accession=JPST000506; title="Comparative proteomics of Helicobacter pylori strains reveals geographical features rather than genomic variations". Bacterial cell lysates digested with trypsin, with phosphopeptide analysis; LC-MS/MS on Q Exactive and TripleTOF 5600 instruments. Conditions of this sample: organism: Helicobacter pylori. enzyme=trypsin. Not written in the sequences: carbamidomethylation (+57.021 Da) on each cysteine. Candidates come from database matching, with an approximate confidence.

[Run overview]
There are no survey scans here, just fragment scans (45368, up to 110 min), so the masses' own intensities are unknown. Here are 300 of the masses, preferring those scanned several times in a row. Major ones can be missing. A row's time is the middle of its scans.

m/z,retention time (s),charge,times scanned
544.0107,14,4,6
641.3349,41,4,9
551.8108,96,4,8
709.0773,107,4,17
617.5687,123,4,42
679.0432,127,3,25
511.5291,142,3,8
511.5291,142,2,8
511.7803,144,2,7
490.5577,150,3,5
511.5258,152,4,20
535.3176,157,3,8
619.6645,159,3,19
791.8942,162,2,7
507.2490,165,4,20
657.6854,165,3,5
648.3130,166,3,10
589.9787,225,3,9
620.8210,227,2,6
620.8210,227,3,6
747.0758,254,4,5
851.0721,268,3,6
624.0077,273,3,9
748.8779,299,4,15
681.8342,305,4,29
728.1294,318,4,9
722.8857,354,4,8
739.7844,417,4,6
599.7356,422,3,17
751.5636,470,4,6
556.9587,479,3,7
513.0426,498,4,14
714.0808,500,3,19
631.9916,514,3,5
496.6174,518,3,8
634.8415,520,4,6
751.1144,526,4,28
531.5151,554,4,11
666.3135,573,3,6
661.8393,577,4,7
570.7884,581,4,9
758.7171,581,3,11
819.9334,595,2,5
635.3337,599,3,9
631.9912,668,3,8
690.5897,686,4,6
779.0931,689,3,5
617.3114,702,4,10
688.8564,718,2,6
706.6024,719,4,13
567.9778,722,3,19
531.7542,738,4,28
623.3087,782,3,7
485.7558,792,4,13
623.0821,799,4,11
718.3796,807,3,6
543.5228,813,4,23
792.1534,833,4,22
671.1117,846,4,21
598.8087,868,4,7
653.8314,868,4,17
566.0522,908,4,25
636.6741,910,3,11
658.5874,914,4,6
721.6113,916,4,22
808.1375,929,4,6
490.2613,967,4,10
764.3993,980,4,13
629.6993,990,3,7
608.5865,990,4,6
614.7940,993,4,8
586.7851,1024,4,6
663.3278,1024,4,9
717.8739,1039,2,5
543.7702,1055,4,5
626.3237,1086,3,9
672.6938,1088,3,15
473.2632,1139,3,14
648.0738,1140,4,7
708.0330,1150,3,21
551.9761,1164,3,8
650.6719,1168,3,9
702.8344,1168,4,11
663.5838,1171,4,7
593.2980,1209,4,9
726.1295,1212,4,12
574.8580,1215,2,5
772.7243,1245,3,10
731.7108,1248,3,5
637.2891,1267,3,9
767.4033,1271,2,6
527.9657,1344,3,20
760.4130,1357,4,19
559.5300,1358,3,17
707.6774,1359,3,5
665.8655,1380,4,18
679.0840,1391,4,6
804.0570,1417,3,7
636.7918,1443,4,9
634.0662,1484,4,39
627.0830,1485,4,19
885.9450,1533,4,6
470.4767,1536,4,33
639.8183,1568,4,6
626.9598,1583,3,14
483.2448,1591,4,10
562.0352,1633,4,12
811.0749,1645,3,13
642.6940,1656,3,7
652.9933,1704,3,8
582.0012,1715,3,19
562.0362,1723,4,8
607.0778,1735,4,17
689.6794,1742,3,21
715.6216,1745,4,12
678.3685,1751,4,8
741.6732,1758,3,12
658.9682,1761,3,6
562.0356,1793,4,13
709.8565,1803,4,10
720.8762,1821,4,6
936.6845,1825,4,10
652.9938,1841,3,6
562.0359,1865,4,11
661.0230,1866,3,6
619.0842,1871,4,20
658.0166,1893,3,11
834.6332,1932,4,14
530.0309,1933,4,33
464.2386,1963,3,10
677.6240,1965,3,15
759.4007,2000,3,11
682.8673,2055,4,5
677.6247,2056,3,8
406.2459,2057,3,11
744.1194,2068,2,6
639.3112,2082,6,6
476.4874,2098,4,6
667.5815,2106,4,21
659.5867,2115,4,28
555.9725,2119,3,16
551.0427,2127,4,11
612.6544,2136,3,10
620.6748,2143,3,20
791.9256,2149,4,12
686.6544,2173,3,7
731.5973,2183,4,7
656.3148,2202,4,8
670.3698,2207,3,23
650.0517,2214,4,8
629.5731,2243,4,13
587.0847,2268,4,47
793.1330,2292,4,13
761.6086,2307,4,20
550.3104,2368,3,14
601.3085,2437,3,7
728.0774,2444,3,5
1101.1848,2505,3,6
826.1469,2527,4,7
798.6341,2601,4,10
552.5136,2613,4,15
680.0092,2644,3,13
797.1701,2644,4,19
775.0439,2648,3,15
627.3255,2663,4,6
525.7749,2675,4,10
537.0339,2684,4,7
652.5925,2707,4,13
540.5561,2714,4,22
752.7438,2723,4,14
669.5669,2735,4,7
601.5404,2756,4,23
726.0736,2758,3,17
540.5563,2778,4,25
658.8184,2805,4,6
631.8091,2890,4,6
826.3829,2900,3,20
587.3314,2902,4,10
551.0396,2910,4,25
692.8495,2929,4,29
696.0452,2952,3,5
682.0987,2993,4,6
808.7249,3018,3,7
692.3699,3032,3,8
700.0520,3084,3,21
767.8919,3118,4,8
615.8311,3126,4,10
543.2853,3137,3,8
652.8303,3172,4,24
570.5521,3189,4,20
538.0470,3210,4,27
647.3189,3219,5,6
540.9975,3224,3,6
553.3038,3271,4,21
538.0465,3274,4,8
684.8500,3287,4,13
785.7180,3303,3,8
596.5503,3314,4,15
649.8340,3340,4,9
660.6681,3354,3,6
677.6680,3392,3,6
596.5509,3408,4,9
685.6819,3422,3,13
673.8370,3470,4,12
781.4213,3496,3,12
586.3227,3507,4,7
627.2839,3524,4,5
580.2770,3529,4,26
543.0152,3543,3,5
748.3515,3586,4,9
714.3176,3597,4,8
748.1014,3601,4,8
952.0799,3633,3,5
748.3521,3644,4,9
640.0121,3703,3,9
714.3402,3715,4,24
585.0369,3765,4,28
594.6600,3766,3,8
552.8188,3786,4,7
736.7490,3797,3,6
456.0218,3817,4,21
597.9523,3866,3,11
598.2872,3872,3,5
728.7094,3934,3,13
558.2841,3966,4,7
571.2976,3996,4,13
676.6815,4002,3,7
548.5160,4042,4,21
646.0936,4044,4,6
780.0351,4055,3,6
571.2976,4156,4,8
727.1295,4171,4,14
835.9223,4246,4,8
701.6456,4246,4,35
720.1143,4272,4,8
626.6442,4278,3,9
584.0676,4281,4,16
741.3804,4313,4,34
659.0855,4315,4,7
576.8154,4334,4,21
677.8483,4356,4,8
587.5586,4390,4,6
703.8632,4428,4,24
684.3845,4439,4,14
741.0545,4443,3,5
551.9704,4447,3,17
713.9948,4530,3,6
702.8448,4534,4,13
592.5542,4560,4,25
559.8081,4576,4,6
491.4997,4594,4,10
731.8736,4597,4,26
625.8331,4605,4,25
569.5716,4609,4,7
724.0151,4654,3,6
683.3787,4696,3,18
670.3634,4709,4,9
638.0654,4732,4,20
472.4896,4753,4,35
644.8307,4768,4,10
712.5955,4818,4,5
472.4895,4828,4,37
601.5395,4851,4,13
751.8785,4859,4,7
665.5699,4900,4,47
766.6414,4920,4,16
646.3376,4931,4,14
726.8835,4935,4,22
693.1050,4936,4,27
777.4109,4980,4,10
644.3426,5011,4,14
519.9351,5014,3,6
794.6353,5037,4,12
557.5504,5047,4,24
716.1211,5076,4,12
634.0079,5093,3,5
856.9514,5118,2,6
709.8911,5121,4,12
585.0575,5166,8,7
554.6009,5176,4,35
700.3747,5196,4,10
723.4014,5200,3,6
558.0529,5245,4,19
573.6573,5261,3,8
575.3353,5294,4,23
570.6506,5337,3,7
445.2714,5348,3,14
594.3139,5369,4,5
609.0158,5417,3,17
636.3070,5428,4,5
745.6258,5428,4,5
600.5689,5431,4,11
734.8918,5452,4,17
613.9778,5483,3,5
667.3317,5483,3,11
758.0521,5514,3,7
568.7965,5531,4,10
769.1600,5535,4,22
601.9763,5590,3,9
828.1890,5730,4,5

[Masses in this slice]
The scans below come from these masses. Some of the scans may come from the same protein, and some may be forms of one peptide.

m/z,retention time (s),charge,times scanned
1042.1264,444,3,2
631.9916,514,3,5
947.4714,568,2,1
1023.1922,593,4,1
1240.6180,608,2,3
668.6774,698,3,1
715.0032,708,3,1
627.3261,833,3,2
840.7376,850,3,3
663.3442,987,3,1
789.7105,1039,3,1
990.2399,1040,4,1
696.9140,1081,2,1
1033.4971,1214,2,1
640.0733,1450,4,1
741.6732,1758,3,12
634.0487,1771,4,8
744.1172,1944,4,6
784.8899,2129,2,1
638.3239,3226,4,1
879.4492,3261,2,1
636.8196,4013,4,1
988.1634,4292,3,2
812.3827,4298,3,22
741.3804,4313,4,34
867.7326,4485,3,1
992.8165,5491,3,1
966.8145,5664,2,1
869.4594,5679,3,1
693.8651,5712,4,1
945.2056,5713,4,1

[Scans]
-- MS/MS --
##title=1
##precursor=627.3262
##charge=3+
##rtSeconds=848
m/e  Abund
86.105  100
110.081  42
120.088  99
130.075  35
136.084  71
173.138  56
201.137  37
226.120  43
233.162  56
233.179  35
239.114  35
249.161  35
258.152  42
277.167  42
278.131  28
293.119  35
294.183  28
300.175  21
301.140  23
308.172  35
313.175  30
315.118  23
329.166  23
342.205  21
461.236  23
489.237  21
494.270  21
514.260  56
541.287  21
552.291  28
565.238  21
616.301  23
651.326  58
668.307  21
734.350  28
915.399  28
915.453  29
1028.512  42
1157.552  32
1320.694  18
Plausible peptides: {"LFVSLYEIYTHYGFK": "very likely"}
Source protein: a variant or close relative of Glucose-6-phosphate 1-dehydrogenase (zwf, Q9ZKB2)
Fragment matches: {"y2": 294.183, "y4": 514.260, "y5": 651.326, "y7": 915.453, "y8": 1028.512, "y9": 1157.552, "y6-H2O": 734.350, "b3-H2O": 342.205, "a2": 233.162, "internal YTHY": 565.238}

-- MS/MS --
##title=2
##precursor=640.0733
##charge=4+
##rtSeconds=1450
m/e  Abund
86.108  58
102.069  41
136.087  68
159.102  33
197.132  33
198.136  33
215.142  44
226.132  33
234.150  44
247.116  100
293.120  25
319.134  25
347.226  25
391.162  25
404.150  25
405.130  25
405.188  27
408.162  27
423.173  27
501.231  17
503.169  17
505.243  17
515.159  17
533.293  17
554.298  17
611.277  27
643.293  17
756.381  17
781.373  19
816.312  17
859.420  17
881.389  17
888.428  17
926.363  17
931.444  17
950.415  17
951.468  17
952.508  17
Plausible peptides: {"YESINSHNLYLYVKHYLSSAR": "toss-up"}
Source protein: Large ribosomal subunit protein uL4 (rplD, P56032), if the peptide is right
Fragment matches: {"y5": 533.293, "b2": 293.120, "b10++": 611.277, "b15++": 931.444}

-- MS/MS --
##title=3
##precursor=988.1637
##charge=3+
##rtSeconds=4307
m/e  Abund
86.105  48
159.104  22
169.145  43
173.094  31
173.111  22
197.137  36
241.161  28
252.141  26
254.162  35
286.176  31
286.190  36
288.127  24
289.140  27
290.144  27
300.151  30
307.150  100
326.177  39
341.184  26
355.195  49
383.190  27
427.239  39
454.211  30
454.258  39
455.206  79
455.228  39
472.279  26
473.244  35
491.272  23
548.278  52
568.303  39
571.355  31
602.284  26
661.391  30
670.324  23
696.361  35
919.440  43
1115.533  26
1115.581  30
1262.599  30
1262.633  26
Plausible peptides: {"TALVSVMWANNETGLIFPVEEIGAICK": "very likely"}
Source protein: a variant or close relative of Cysteine desulfurase IscS (iscS, Q9ZML2)
Fragment matches: {"y2": 307.150, "y4": 491.272, "y5": 548.278, "y6": 661.391, "y8": 919.440, "y10": 1115.581, "y11": 1262.633, "b2": 173.094, "b3": 286.176, "b5": 472.279, "b6": 571.355, "b5-H2O": 454.258, "internal EIG": 300.151, "internal PVE": 326.177, "internal FPVE": 473.244, "internal PVEEI": 568.303}

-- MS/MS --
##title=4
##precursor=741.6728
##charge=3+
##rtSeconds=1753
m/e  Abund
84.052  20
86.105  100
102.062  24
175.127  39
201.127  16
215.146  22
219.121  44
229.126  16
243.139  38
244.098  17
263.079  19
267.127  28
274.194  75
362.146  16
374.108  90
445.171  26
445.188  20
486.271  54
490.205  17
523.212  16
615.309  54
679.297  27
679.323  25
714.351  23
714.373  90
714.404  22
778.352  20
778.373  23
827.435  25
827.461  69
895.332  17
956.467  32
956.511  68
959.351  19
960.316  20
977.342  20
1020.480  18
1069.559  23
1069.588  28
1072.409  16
Plausible peptides: {"QDM(ox)VDDQELLELVEM(ox)EVR": "very likely"}
Source protein: Elongation factor Tu (tuf, P56003)
Fragment matches: {"y2": 274.194, "y5": 679.297, "y6": 778.373, "y8": 1020.480, "b2": 244.098, "b4": 490.205, "b8": 977.342, "y4-CH4SO": 486.271, "y4-NH3++": 267.127, "y6-CH4SO": 714.373, "y7-CH4SO": 827.461, "y8-CH4SO": 956.511, "y9-CH4SO": 1069.588, "y10-NH3++": 615.309, "b3-NH3": 374.108, "b8-H2O": 959.351, "b8-NH3": 960.316, "b9-H2O": 1072.409}

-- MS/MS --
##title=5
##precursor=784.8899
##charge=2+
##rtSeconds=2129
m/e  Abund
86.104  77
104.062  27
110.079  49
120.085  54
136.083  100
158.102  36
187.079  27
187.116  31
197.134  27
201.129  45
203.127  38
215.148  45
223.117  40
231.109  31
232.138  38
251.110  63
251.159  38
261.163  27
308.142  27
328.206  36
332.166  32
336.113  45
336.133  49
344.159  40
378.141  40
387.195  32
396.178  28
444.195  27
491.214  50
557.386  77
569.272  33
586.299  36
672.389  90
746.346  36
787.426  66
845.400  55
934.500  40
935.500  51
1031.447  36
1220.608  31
Plausible peptides: {"VSYGDLFDDIVLGR": "very likely"}
Source protein: Lipoprotein (HG562_02740, A0AAE7TS54)
Fragment matches: {"y2": 232.138, "y5": 557.386, "y6": 672.389, "y7": 787.426, "y8": 934.500, "y3-NH3": 328.206, "b3-H2O": 332.166, "internal YGD": 336.113, "internal DLFD": 491.214}

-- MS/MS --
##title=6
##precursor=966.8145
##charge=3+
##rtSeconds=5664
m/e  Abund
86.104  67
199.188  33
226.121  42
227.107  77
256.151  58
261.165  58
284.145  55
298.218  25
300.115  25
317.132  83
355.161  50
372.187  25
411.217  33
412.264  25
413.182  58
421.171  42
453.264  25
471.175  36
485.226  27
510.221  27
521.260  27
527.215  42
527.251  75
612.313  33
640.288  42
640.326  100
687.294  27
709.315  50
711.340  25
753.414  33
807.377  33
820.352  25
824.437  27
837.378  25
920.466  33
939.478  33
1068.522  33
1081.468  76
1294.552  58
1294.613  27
Plausible peptides: {"LIPWENIAIDEPELALLMQGMMENK": "toss-up"}
Source protein: Acid--amine ligase YgiC (ygiC, A0AAD1G4H9), if the peptide is right
Fragment matches: {"y2": 261.165, "y4": 521.260, "y6": 709.315, "y6++": 355.161, "y7": 837.378, "b6": 753.414, "y3-H2O": 372.187, "y7-NH3": 820.352, "a2": 199.188, "internal IAI": 298.218, "internal MQG": 317.132, "internal NIAI": 412.264, "internal DEPE": 471.175, "internal PWENI": 640.326}

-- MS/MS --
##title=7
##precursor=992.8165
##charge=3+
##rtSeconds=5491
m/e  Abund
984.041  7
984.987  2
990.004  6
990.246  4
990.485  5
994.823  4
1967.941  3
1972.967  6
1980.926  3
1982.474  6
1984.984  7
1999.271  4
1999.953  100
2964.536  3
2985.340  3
Plausible peptides: {"QFNNLYEVLGENFKRM(ox)VTLGEDTSR": "toss-up"}
Source protein: a variant or close relative of Acid--amine ligase YgiC (ygiC, A0AAD1G4H9), if the peptide is right
Fragment matches: {"y17++": 984.987, "b16": 1999.953, "b8-H2O": 990.485}

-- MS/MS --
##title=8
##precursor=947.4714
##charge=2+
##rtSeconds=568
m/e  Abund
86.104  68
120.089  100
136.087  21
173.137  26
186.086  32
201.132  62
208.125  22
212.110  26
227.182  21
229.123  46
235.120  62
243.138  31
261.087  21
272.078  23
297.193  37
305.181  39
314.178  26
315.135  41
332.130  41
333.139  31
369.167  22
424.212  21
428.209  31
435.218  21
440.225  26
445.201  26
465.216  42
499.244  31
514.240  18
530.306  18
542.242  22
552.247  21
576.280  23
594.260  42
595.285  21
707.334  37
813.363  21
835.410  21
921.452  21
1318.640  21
Plausible peptides: {"LDFSIANAEIIIECTGK": "very likely"}
Source protein: Type I glyceraldehyde-3-phosphate dehydrogenase (gap, A0A7K1NZP3)
Fragment matches: {"y3": 305.181, "y4": 465.216, "y5": 594.260, "y6": 707.334, "y12": 1318.640, "b2": 229.123, "b5": 576.280, "b4-H2O": 445.201, "internal NAEI": 428.209}

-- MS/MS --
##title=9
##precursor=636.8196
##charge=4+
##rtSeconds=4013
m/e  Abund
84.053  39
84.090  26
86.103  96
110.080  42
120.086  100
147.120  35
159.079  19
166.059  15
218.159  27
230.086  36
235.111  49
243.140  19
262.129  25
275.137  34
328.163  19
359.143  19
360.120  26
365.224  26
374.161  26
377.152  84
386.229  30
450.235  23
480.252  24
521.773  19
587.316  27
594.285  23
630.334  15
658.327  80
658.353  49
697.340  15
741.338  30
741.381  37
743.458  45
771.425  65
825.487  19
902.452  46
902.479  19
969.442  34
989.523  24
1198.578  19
Plausible peptides: {"AQLHHAIMSASSVIEEVFNDFAK": "near certain"}
Source protein: 2-oxoacid:ferredoxin oxidoreductase subunit alpha (HGK51_05280, A0ABD7CCW7)
Fragment matches: {"y1": 147.120, "y2": 218.159, "y3": 365.224, "y4": 480.252, "y5": 594.285, "y6": 741.338, "y8": 969.442, "b4": 450.235, "b5": 587.316, "b6": 658.353, "b7": 771.425, "b7++": 386.229, "b8": 902.479, "b9": 989.523, "b17++": 902.452, "b10-H2O++": 521.773, "b13-H2O++": 658.327, "internal FND": 377.152}

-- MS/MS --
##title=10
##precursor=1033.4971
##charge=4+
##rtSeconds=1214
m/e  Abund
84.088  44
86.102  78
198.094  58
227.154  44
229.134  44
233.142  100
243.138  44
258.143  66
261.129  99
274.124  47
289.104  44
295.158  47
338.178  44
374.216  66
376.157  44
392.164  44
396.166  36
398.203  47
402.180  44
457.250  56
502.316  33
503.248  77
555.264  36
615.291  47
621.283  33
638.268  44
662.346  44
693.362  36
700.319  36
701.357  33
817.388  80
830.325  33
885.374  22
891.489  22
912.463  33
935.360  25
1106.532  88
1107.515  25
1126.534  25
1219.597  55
Plausible peptides: no peptide assigned

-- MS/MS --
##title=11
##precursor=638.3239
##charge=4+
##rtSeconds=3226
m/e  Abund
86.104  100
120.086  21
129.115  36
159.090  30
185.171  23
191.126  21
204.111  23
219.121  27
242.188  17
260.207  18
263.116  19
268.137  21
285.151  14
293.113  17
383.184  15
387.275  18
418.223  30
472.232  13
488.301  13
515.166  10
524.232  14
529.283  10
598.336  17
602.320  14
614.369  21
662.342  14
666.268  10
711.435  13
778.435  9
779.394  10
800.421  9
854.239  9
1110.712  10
Plausible peptides: {"KHVGIENYTLLDTACGNKEFLK": "toss-up"}
Source protein: Adenine methyltransferase (EC547_06960, A0AB37UYV5), if the peptide is right
Fragment matches: {"y2": 260.207, "y7++": 418.223, "b7": 778.435, "y2-H2O": 242.188}

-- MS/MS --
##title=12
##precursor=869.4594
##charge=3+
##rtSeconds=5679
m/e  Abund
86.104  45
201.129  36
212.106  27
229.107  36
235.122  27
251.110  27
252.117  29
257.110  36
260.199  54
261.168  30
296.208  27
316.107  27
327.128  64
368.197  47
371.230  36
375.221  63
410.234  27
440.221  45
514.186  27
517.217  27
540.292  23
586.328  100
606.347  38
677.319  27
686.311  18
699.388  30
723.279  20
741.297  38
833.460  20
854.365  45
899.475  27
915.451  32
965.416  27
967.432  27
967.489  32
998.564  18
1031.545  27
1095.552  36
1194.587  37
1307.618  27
Plausible peptides: {"DM(ox)VQNHLLQVLSLIATDLPNDLK": "very likely"}
Source protein: Glucose-6-phosphate 1-dehydrogenase (zwf, Q9ZKB2)
Fragment matches: {"y2": 260.199, "y3": 375.221, "y5": 586.328, "y6": 699.388, "y8": 915.451, "b6": 741.297, "b7": 854.365, "b8": 967.489, "b9": 1095.552, "b10": 1194.587, "b6-H2O": 723.279, "internal PND": 327.128}

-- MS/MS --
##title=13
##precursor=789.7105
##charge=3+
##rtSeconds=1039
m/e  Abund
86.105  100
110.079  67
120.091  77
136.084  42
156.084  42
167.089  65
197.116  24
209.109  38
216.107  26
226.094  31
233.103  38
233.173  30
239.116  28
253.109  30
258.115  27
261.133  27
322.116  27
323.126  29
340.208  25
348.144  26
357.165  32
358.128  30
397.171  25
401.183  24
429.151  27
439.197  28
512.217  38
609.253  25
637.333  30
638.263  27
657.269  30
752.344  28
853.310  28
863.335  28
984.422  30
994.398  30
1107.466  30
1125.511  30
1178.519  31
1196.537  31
Plausible peptides: {"EMDALDSHLLAFLNQNTNAIH": "toss-up"}
Source protein: Uncharacterized protein (HGK51_01605, A0ABD7CBE4), if the peptide is right
Fragment matches: {"y3": 340.208, "b10": 1125.511, "b11": 1196.537, "b4-H2O": 429.151, "b6-H2O": 657.269, "b9-H2O": 994.398, "b11-H2O": 1178.519, "a2": 233.103}

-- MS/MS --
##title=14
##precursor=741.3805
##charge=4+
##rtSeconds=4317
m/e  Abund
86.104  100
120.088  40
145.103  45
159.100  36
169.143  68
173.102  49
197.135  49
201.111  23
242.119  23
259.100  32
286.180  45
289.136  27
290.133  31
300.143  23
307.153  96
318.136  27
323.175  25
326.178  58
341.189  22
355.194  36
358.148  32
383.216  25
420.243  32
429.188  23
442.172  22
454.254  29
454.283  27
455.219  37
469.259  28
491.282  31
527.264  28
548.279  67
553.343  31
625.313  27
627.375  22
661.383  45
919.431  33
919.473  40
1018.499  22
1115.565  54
Same neutral mass as scan 3, in a different charge state and at about the same time. The peaks in common include scan 3's b3, y2, y4, y5, y6 and y10.
Plausible peptides: {"TALVSVMWANNETGLIFPVEEIGAICK": "very likely"}
Source protein: a variant or close relative of Cysteine desulfurase IscS (iscS, Q9ZML2)
Fragment matches: {"y2": 307.153, "y3": 420.243, "y4": 491.282, "y5": 548.279, "y6": 661.383, "y8": 919.473, "y9": 1018.499, "y10": 1115.565, "b2": 173.102, "b3": 286.180, "y2-H2O": 289.136, "y2-NH3": 290.133, "b5-H2O": 454.254, "b6-H2O": 553.343, "a2": 145.103, "internal PVE": 326.178, "internal NNE": 358.148, "internal PVEE": 455.219}

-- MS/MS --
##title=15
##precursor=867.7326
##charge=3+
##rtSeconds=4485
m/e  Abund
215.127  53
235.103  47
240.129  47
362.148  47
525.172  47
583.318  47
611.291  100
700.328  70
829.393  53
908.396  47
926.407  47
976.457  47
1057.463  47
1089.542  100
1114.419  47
Plausible peptides: {"DTISGHWEMMGAPVLFEWGYFK": "very likely"}
Source protein: Phosphopentomutase (deoB, A0AAW9KTJ7)
Fragment matches: {"y5": 700.328, "y6": 829.393, "y7": 976.457, "y8": 1089.542, "b6": 611.291, "b8": 926.407, "b9": 1057.463, "b8-H2O": 908.396}

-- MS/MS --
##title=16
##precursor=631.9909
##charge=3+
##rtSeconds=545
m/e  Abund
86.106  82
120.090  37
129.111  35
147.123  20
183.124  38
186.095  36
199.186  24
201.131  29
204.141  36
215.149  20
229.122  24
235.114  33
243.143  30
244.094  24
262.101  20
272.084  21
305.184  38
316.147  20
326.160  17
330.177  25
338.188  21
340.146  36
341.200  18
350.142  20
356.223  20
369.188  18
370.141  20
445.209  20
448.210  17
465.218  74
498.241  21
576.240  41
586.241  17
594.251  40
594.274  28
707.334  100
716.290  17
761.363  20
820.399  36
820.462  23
The same neutral mass as scan 8, in a different charge state and at about the same time. The peaks in common include that scan's b2, y3, y4, y5 and y6.
Plausible peptides: {"LDFSIANAEIIIECTGK": "near certain"}
Source protein: Type I glyceraldehyde-3-phosphate dehydrogenase (gap, A0A7K1NZP3)
Fragment matches: {"y2": 204.141, "y3": 305.184, "y4": 465.218, "y5": 594.251, "y6": 707.334, "y7": 820.399, "b2": 229.122, "b7": 761.363, "y5-H2O": 576.240, "b4-H2O": 445.209, "a2": 201.131, "internal EII": 356.223}

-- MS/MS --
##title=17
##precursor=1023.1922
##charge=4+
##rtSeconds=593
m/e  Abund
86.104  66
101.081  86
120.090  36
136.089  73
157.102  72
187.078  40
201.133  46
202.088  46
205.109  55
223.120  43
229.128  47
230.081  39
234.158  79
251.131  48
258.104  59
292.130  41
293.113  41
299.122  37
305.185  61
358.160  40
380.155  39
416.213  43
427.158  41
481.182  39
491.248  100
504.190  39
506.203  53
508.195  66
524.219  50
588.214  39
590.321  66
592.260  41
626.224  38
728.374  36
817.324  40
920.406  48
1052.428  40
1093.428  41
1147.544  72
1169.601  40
Plausible peptides: {"TMQYLYHDGDTYQFMDIESYEQIALNDSQVGEASK": "toss-up"}
Source protein: Elongation factor P (efp, P56004), if the peptide is right
Fragment matches: {"y3": 305.185, "y5": 491.248, "y6": 590.321, "y9": 920.406, "y11": 1147.544, "b4": 524.219, "b8": 1052.428, "y4-H2O": 416.213, "b4-H2O": 506.203, "internal DIE": 358.160}

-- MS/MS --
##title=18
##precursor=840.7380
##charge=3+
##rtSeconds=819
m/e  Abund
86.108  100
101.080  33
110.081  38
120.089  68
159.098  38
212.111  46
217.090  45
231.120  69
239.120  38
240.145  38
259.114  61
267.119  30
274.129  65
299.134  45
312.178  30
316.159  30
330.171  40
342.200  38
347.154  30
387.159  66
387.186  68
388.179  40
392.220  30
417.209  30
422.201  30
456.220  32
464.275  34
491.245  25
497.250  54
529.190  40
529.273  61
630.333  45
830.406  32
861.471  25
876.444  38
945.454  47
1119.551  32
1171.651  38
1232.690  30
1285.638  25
Plausible peptides: {"EFQACVSWNINLLDSLTHASSK": "very likely"}
Source protein: Thiaminase II (tenA, A0AAE7P8M3)
Fragment matches: {"y4": 392.220, "y5": 529.273, "y6": 630.333, "y8": 830.406, "y9": 945.454, "y11": 1171.651, "y12": 1285.638, "b2-H2O": 259.114, "b3-H2O": 387.159, "internal LLD": 342.200}

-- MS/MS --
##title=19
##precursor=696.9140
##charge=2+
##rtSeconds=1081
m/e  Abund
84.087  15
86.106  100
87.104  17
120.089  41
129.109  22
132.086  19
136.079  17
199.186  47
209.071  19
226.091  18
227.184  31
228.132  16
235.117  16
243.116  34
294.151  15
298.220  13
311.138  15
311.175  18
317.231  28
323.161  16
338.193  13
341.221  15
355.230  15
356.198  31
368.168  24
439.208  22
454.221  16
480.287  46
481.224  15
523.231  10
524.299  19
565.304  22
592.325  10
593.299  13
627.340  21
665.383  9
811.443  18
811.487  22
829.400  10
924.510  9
Plausible peptides: {"LLNQILAFYGLK": "very likely"}
Source protein: Uncharacterized protein (HGK51_01605, A0ABD7CBE4)
Fragment matches: {"y3": 317.231, "y4": 480.287, "y5": 627.340, "y7": 811.487, "b2": 227.184, "b3": 341.221, "a2": 199.186, "internal ILA": 298.220, "internal LNQ": 356.198, "internal FYG": 368.168, "internal AFYG": 439.208, "Y immonium": 136.079}

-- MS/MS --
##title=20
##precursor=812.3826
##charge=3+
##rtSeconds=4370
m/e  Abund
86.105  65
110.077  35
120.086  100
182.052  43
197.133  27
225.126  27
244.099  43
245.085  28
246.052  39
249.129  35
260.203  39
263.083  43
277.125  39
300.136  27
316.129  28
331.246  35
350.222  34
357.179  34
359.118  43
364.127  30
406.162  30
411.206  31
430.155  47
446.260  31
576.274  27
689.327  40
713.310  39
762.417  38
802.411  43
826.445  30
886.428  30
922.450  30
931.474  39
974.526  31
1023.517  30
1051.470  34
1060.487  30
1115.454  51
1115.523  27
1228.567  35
Plausible peptides: {"DM(ox)TIVHLCEIFEEINEDALK": "near certain"}
Source protein: a variant or close relative of 2-oxoacid:ferredoxin oxidoreductase subunit alpha (HGK51_05280, A0ABD7CCW7)
Fragment matches: {"y2": 260.203, "y3": 331.246, "y4": 446.260, "y6": 689.327, "y7": 802.411, "y8": 931.474, "y9": 1060.487, "b3": 364.127, "b5": 576.274, "b6": 713.310, "b6++": 357.179, "b7": 826.445, "b9": 1115.454, "b10": 1228.567, "b7-CH4SO": 762.417, "b15-NH3++": 922.450, "internal IVH": 350.222, "internal NED": 359.118, "internal FEE": 406.162, "internal NEDA": 430.155}

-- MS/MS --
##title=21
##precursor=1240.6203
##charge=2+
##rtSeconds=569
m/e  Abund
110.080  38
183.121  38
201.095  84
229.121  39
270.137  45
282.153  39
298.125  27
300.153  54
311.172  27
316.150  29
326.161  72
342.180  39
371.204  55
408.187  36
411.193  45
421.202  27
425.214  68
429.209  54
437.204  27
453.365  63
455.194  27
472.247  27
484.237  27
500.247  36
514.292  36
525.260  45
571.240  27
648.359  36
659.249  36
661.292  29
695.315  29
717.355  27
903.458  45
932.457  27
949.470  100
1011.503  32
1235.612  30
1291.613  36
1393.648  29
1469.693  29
Plausible peptides: {"EVAEAVAFLLSDHSSYITGETLK": "very likely"}
Source protein: 3-oxoacyl-[acyl-carrier-protein] reductase (BB451_05060, A0AB73QD14)
Fragment matches: {"y6": 648.359, "y9": 1011.503, "y11": 1235.612, "b2": 229.121, "b3": 300.153, "b4": 429.209, "b5": 500.247, "b14": 1469.693, "y17-H2O++": 932.457, "b3-H2O": 282.153, "b4-H2O": 411.193, "internal LSD": 316.150}

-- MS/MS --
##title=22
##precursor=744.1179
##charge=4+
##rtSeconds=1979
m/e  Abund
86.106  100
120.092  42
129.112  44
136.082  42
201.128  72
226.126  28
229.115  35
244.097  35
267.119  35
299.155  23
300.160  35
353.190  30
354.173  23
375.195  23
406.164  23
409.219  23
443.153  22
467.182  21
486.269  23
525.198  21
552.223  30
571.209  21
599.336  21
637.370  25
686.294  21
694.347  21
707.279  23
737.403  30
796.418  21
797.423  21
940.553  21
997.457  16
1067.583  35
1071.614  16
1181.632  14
Plausible peptides: unidentified

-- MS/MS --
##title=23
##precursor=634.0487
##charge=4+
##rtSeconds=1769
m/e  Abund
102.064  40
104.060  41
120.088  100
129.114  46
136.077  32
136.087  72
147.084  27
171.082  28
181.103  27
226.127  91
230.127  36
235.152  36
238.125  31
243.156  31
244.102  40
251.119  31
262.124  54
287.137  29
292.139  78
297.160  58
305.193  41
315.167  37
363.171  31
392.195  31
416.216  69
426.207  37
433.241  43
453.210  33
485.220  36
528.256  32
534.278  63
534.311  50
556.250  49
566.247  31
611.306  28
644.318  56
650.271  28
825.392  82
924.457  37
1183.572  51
Plausible peptides: {"SSPAGAMGAMFNEVTSAVYQTQGTK": "very likely"}
Source protein: 2-oxoacid:ferredoxin oxidoreductase subunit alpha (HGK51_05280, A0ABD7CCW7)
Fragment matches: {"y4": 433.241, "y5": 534.278, "y7": 825.392, "y8": 924.457, "y11": 1183.572, "y6-H2O": 644.318, "b6-H2O": 453.210, "Y immonium": 136.077}

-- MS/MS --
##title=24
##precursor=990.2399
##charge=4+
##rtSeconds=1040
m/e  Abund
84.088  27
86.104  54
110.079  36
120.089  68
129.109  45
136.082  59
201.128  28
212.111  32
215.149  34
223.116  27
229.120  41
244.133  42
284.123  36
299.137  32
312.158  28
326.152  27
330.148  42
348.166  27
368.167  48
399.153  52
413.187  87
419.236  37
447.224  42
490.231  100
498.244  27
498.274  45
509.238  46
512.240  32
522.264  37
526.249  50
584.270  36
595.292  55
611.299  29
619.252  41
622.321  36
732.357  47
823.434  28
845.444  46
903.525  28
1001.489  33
Plausible peptides: {"SPNNIIPSYVITNGYKPVADLDSYTFSGVLLENNDK": "very likely"}
Source protein: a variant or close relative of Membrane protein insertase YidC (yidC, O25989)
Fragment matches: {"y4": 490.231, "y5": 619.252, "y6": 732.357, "y7": 845.444, "b3": 299.137, "b4": 413.187, "b5": 526.249, "b8": 823.434, "y2-H2O": 244.133, "b5-NH3": 509.238, "b6-NH3": 622.321, "a5": 498.274, "internal PNN": 326.152, "internal PSYV": 447.224, "internal PVADLD": 611.299}

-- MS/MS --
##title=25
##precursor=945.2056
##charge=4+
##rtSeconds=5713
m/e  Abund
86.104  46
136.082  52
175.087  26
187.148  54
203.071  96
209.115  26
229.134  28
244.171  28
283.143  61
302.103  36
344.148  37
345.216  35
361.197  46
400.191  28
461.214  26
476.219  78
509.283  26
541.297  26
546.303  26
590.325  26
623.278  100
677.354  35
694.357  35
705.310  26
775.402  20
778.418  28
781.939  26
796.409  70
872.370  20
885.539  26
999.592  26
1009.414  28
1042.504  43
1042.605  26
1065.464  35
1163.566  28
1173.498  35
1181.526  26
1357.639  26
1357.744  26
Plausible peptides: {"SDGTPTYNFVVTIDDALMGITDVIRGDDHLSNTPK": "toss-up"}
Source protein: Glutamate--tRNA ligase (gltX, A0AAE7TSF7), if the peptide is right
Fragment matches: {"y2": 244.171, "y3": 345.216, "y5": 546.303, "y7": 796.409, "b2": 203.071, "b11": 1181.526, "y7-H2O": 778.418, "y14-NH3++": 775.402, "b10-NH3": 1065.464, "b11-H2O": 1163.566, "internal DDA": 302.103, "internal IDD": 344.148, "internal NFV": 361.197, "internal SNTP": 400.191, "internal PTYN": 476.219}

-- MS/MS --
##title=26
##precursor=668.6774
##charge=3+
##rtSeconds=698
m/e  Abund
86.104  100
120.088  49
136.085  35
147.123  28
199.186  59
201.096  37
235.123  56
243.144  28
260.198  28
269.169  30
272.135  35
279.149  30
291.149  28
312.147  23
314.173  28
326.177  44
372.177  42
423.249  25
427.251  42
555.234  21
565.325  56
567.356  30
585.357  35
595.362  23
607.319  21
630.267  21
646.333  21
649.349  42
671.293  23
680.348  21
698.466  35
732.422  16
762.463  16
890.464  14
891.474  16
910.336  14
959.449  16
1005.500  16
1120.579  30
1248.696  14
Plausible peptides: {"ILAEIEDSQNEIEM(ox)LLK": "very likely"}
Source protein: Uncharacterized protein (AA977_06795, A0A1A9HDQ3)
Fragment matches: {"y2": 260.198, "y5": 649.349, "y6": 762.463, "y7": 891.474, "y8": 1005.500, "b4": 427.251, "y5-CH4SO": 585.357, "a2": 199.186}

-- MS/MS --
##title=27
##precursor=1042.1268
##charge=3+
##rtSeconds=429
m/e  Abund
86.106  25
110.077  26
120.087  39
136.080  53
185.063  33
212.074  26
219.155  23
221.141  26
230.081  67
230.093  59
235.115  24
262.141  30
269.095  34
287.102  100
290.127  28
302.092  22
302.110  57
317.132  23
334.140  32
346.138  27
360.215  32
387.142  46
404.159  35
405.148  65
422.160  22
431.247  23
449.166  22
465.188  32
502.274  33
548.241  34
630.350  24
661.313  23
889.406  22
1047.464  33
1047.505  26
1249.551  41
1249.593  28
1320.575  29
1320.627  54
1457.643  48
Plausible peptides: {"DNGYIDGEFVLVESEHAAMSACVGAAAAGGR": "very likely"}
Source protein: 2-oxoacid:ferredoxin oxidoreductase subunit alpha (HGK51_05280, A0ABD7CCW7)
Fragment matches: {"y4": 360.215, "y5": 431.247, "y6": 502.274, "y8": 630.350, "y10": 889.406, "y12": 1047.505, "y14": 1249.593, "y15": 1320.627, "y16": 1457.643, "b2": 230.081, "b3": 287.102, "b2-H2O": 212.074, "b3-H2O": 269.095, "internal CVG": 317.132, "internal GEF": 334.140, "internal DGEF": 449.166}

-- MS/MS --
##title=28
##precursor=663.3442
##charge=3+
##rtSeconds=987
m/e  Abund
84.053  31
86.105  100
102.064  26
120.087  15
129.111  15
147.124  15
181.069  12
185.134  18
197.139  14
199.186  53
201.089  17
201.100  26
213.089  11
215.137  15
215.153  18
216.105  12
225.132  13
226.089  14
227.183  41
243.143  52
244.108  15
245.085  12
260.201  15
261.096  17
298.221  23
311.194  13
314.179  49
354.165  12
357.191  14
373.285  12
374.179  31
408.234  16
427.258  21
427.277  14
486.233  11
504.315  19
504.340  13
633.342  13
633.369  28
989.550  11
Plausible peptides: {"ILAEIEDSQNEIEMLLK": "near certain"}
Source protein: Uncharacterized protein (AA977_06795, A0A1A9HDQ3)
Fragment matches: {"y2": 260.201, "y3": 373.285, "y4": 504.315, "y5": 633.369, "y8": 989.550, "b2": 227.183, "b3": 298.221, "b4": 427.258, "a2": 199.186, "internal LAE": 314.179, "internal IEM": 374.179, "internal NEIE": 486.233}

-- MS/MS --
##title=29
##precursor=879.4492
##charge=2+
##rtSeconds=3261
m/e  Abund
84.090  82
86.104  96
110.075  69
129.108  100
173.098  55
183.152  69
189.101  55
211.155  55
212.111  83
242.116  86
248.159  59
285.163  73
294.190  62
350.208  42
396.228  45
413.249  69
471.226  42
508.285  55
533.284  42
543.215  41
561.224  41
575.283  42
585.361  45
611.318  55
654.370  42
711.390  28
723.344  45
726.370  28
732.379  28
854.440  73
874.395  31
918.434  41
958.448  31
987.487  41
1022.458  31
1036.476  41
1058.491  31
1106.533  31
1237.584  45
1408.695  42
Plausible peptides: no peptide assigned

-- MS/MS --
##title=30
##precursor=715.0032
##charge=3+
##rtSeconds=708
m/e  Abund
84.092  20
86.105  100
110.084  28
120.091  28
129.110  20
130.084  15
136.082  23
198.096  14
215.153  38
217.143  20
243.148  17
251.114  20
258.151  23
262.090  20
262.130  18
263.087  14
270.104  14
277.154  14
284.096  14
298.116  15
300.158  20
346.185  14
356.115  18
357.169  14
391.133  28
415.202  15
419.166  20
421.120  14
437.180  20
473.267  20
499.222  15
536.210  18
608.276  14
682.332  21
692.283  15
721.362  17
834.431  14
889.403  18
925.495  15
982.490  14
Plausible peptides: not identified

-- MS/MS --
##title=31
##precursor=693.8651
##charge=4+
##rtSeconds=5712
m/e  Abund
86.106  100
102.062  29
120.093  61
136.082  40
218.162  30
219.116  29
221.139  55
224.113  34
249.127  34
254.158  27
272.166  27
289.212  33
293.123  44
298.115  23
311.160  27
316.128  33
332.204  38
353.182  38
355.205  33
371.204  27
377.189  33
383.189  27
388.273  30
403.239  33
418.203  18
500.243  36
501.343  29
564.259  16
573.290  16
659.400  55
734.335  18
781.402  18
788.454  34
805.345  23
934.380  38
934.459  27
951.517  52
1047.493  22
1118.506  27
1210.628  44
Plausible peptides: {"TFQLEDAEIAIFALGTTYESAIVAAK": "very likely"}
Source protein: 2-oxoacid:ferredoxin oxidoreductase subunit alpha (HGK51_05280, A0ABD7CCW7)
Fragment matches: {"y5": 501.343, "y7": 659.400, "y8": 788.454, "y9": 951.517, "y12": 1210.628, "b2": 249.127, "b3": 377.189, "b6": 734.335, "b7": 805.345, "b8": 934.380, "b9": 1047.493, "b10": 1118.506, "y3-NH3": 272.166, "y9-NH3": 934.459, "internal AIFA": 403.239}

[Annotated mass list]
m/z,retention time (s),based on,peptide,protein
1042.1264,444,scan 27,DNGYIDGEFVLVESEHAAMSACVGAAAAGGR,2-oxoacid:ferredoxin oxidoreductase subunit alpha (A0ABD7CCW7)
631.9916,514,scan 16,LDFSIANAEIIIECTGK,gap
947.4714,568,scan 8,LDFSIANAEIIIECTGK,gap
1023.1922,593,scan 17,TMQYLYHDGDTYQFMDIESYEQIALNDSQVGEASK (uncertain),"efp, if the peptide is right"
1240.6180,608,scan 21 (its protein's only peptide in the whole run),EVAEAVAFLLSDHSSYITGETLK,3-oxoacyl-[acyl-carrier-protein] reductase (A0AB73QD14) (rests on one peptide)
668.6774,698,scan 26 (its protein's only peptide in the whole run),ILAEIEDSQNEIEM(ox)LLK,Uncharacterized protein (A0A1A9HDQ3) (rests on one peptide)
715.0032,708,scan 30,unknown,-
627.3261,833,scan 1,LFVSLYEIYTHYGFK,a variant or close relative of zwf
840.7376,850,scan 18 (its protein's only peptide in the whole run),EFQACVSWNINLLDSLTHASSK,tenA (rests on one peptide)
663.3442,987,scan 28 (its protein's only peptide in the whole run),ILAEIEDSQNEIEMLLK,Uncharacterized protein (A0A1A9HDQ3) (rests on one peptide)
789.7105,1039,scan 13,EMDALDSHLLAFLNQNTNAIH (uncertain),"Uncharacterized protein (A0ABD7CBE4), if the peptide is right"
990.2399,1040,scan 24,SPNNIIPSYVITNGYKPVADLDSYTFSGVLLENNDK,a variant or close relative of yidC
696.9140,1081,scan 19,LLNQILAFYGLK,Uncharacterized protein (A0ABD7CBE4)
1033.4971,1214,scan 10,unknown,-
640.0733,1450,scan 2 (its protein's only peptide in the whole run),YESINSHNLYLYVKHYLSSAR (uncertain),"rplD, if the peptide is right (rests on one peptide)"
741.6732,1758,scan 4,QDM(ox)VDDQELLELVEM(ox)EVR,tuf
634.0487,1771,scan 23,SSPAGAMGAMFNEVTSAVYQTQGTK,2-oxoacid:ferredoxin oxidoreductase subunit alpha (A0ABD7CCW7)
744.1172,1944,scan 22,unknown,-
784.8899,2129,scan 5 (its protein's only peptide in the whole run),VSYGDLFDDIVLGR,Lipoprotein (A0AAE7TS54) (rests on one peptide)
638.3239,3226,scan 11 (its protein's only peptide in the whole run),KHVGIENYTLLDTACGNKEFLK (uncertain),"Adenine methyltransferase (A0AB37UYV5), if the peptide is right (rests on one peptide)"
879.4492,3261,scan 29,unknown,-
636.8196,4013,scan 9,AQLHHAIMSASSVIEEVFNDFAK,2-oxoacid:ferredoxin oxidoreductase subunit alpha (A0ABD7CCW7)
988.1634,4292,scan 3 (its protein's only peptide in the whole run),TALVSVMWANNETGLIFPVEEIGAICK,a variant or close relative of iscS (rests on one peptide)
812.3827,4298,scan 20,DM(ox)TIVHLCEIFEEINEDALK,a variant or close relative of 2-oxoacid:ferredoxin oxidoreductase subunit alpha (A0ABD7CCW7)
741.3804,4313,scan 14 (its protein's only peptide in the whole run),TALVSVMWANNETGLIFPVEEIGAICK,a variant or close relative of iscS (rests on one peptide)
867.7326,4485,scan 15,DTISGHWEMMGAPVLFEWGYFK,deoB
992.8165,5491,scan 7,QFNNLYEVLGENFKRM(ox)VTLGEDTSR (uncertain),"a variant or close relative of ygiC, if the peptide is right"
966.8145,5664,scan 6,LIPWENIAIDEPELALLMQGMMENK (uncertain),"ygiC, if the peptide is right"
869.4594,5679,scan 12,DM(ox)VQNHLLQVLSLIATDLPNDLK,zwf
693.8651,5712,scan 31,TFQLEDAEIAIFALGTTYESAIVAAK,2-oxoacid:ferredoxin oxidoreductase subunit alpha (A0ABD7CCW7)
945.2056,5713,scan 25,SDGTPTYNFVVTIDDALMGITDVIRGDDHLSNTPK (uncertain),"gltX, if the peptide is right"

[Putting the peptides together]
- Scans 1 and 12: 2 peptides of Glucose-6-phosphate 1-dehydrogenase (zwf, Q9ZKB2) or of its close relatives.
- Scans 9, 20, 23, 27 and 31: 5 peptides of 2-oxoacid:ferredoxin oxidoreductase subunit alpha (HGK51_05280, A0ABD7CCW7) or of its close relatives.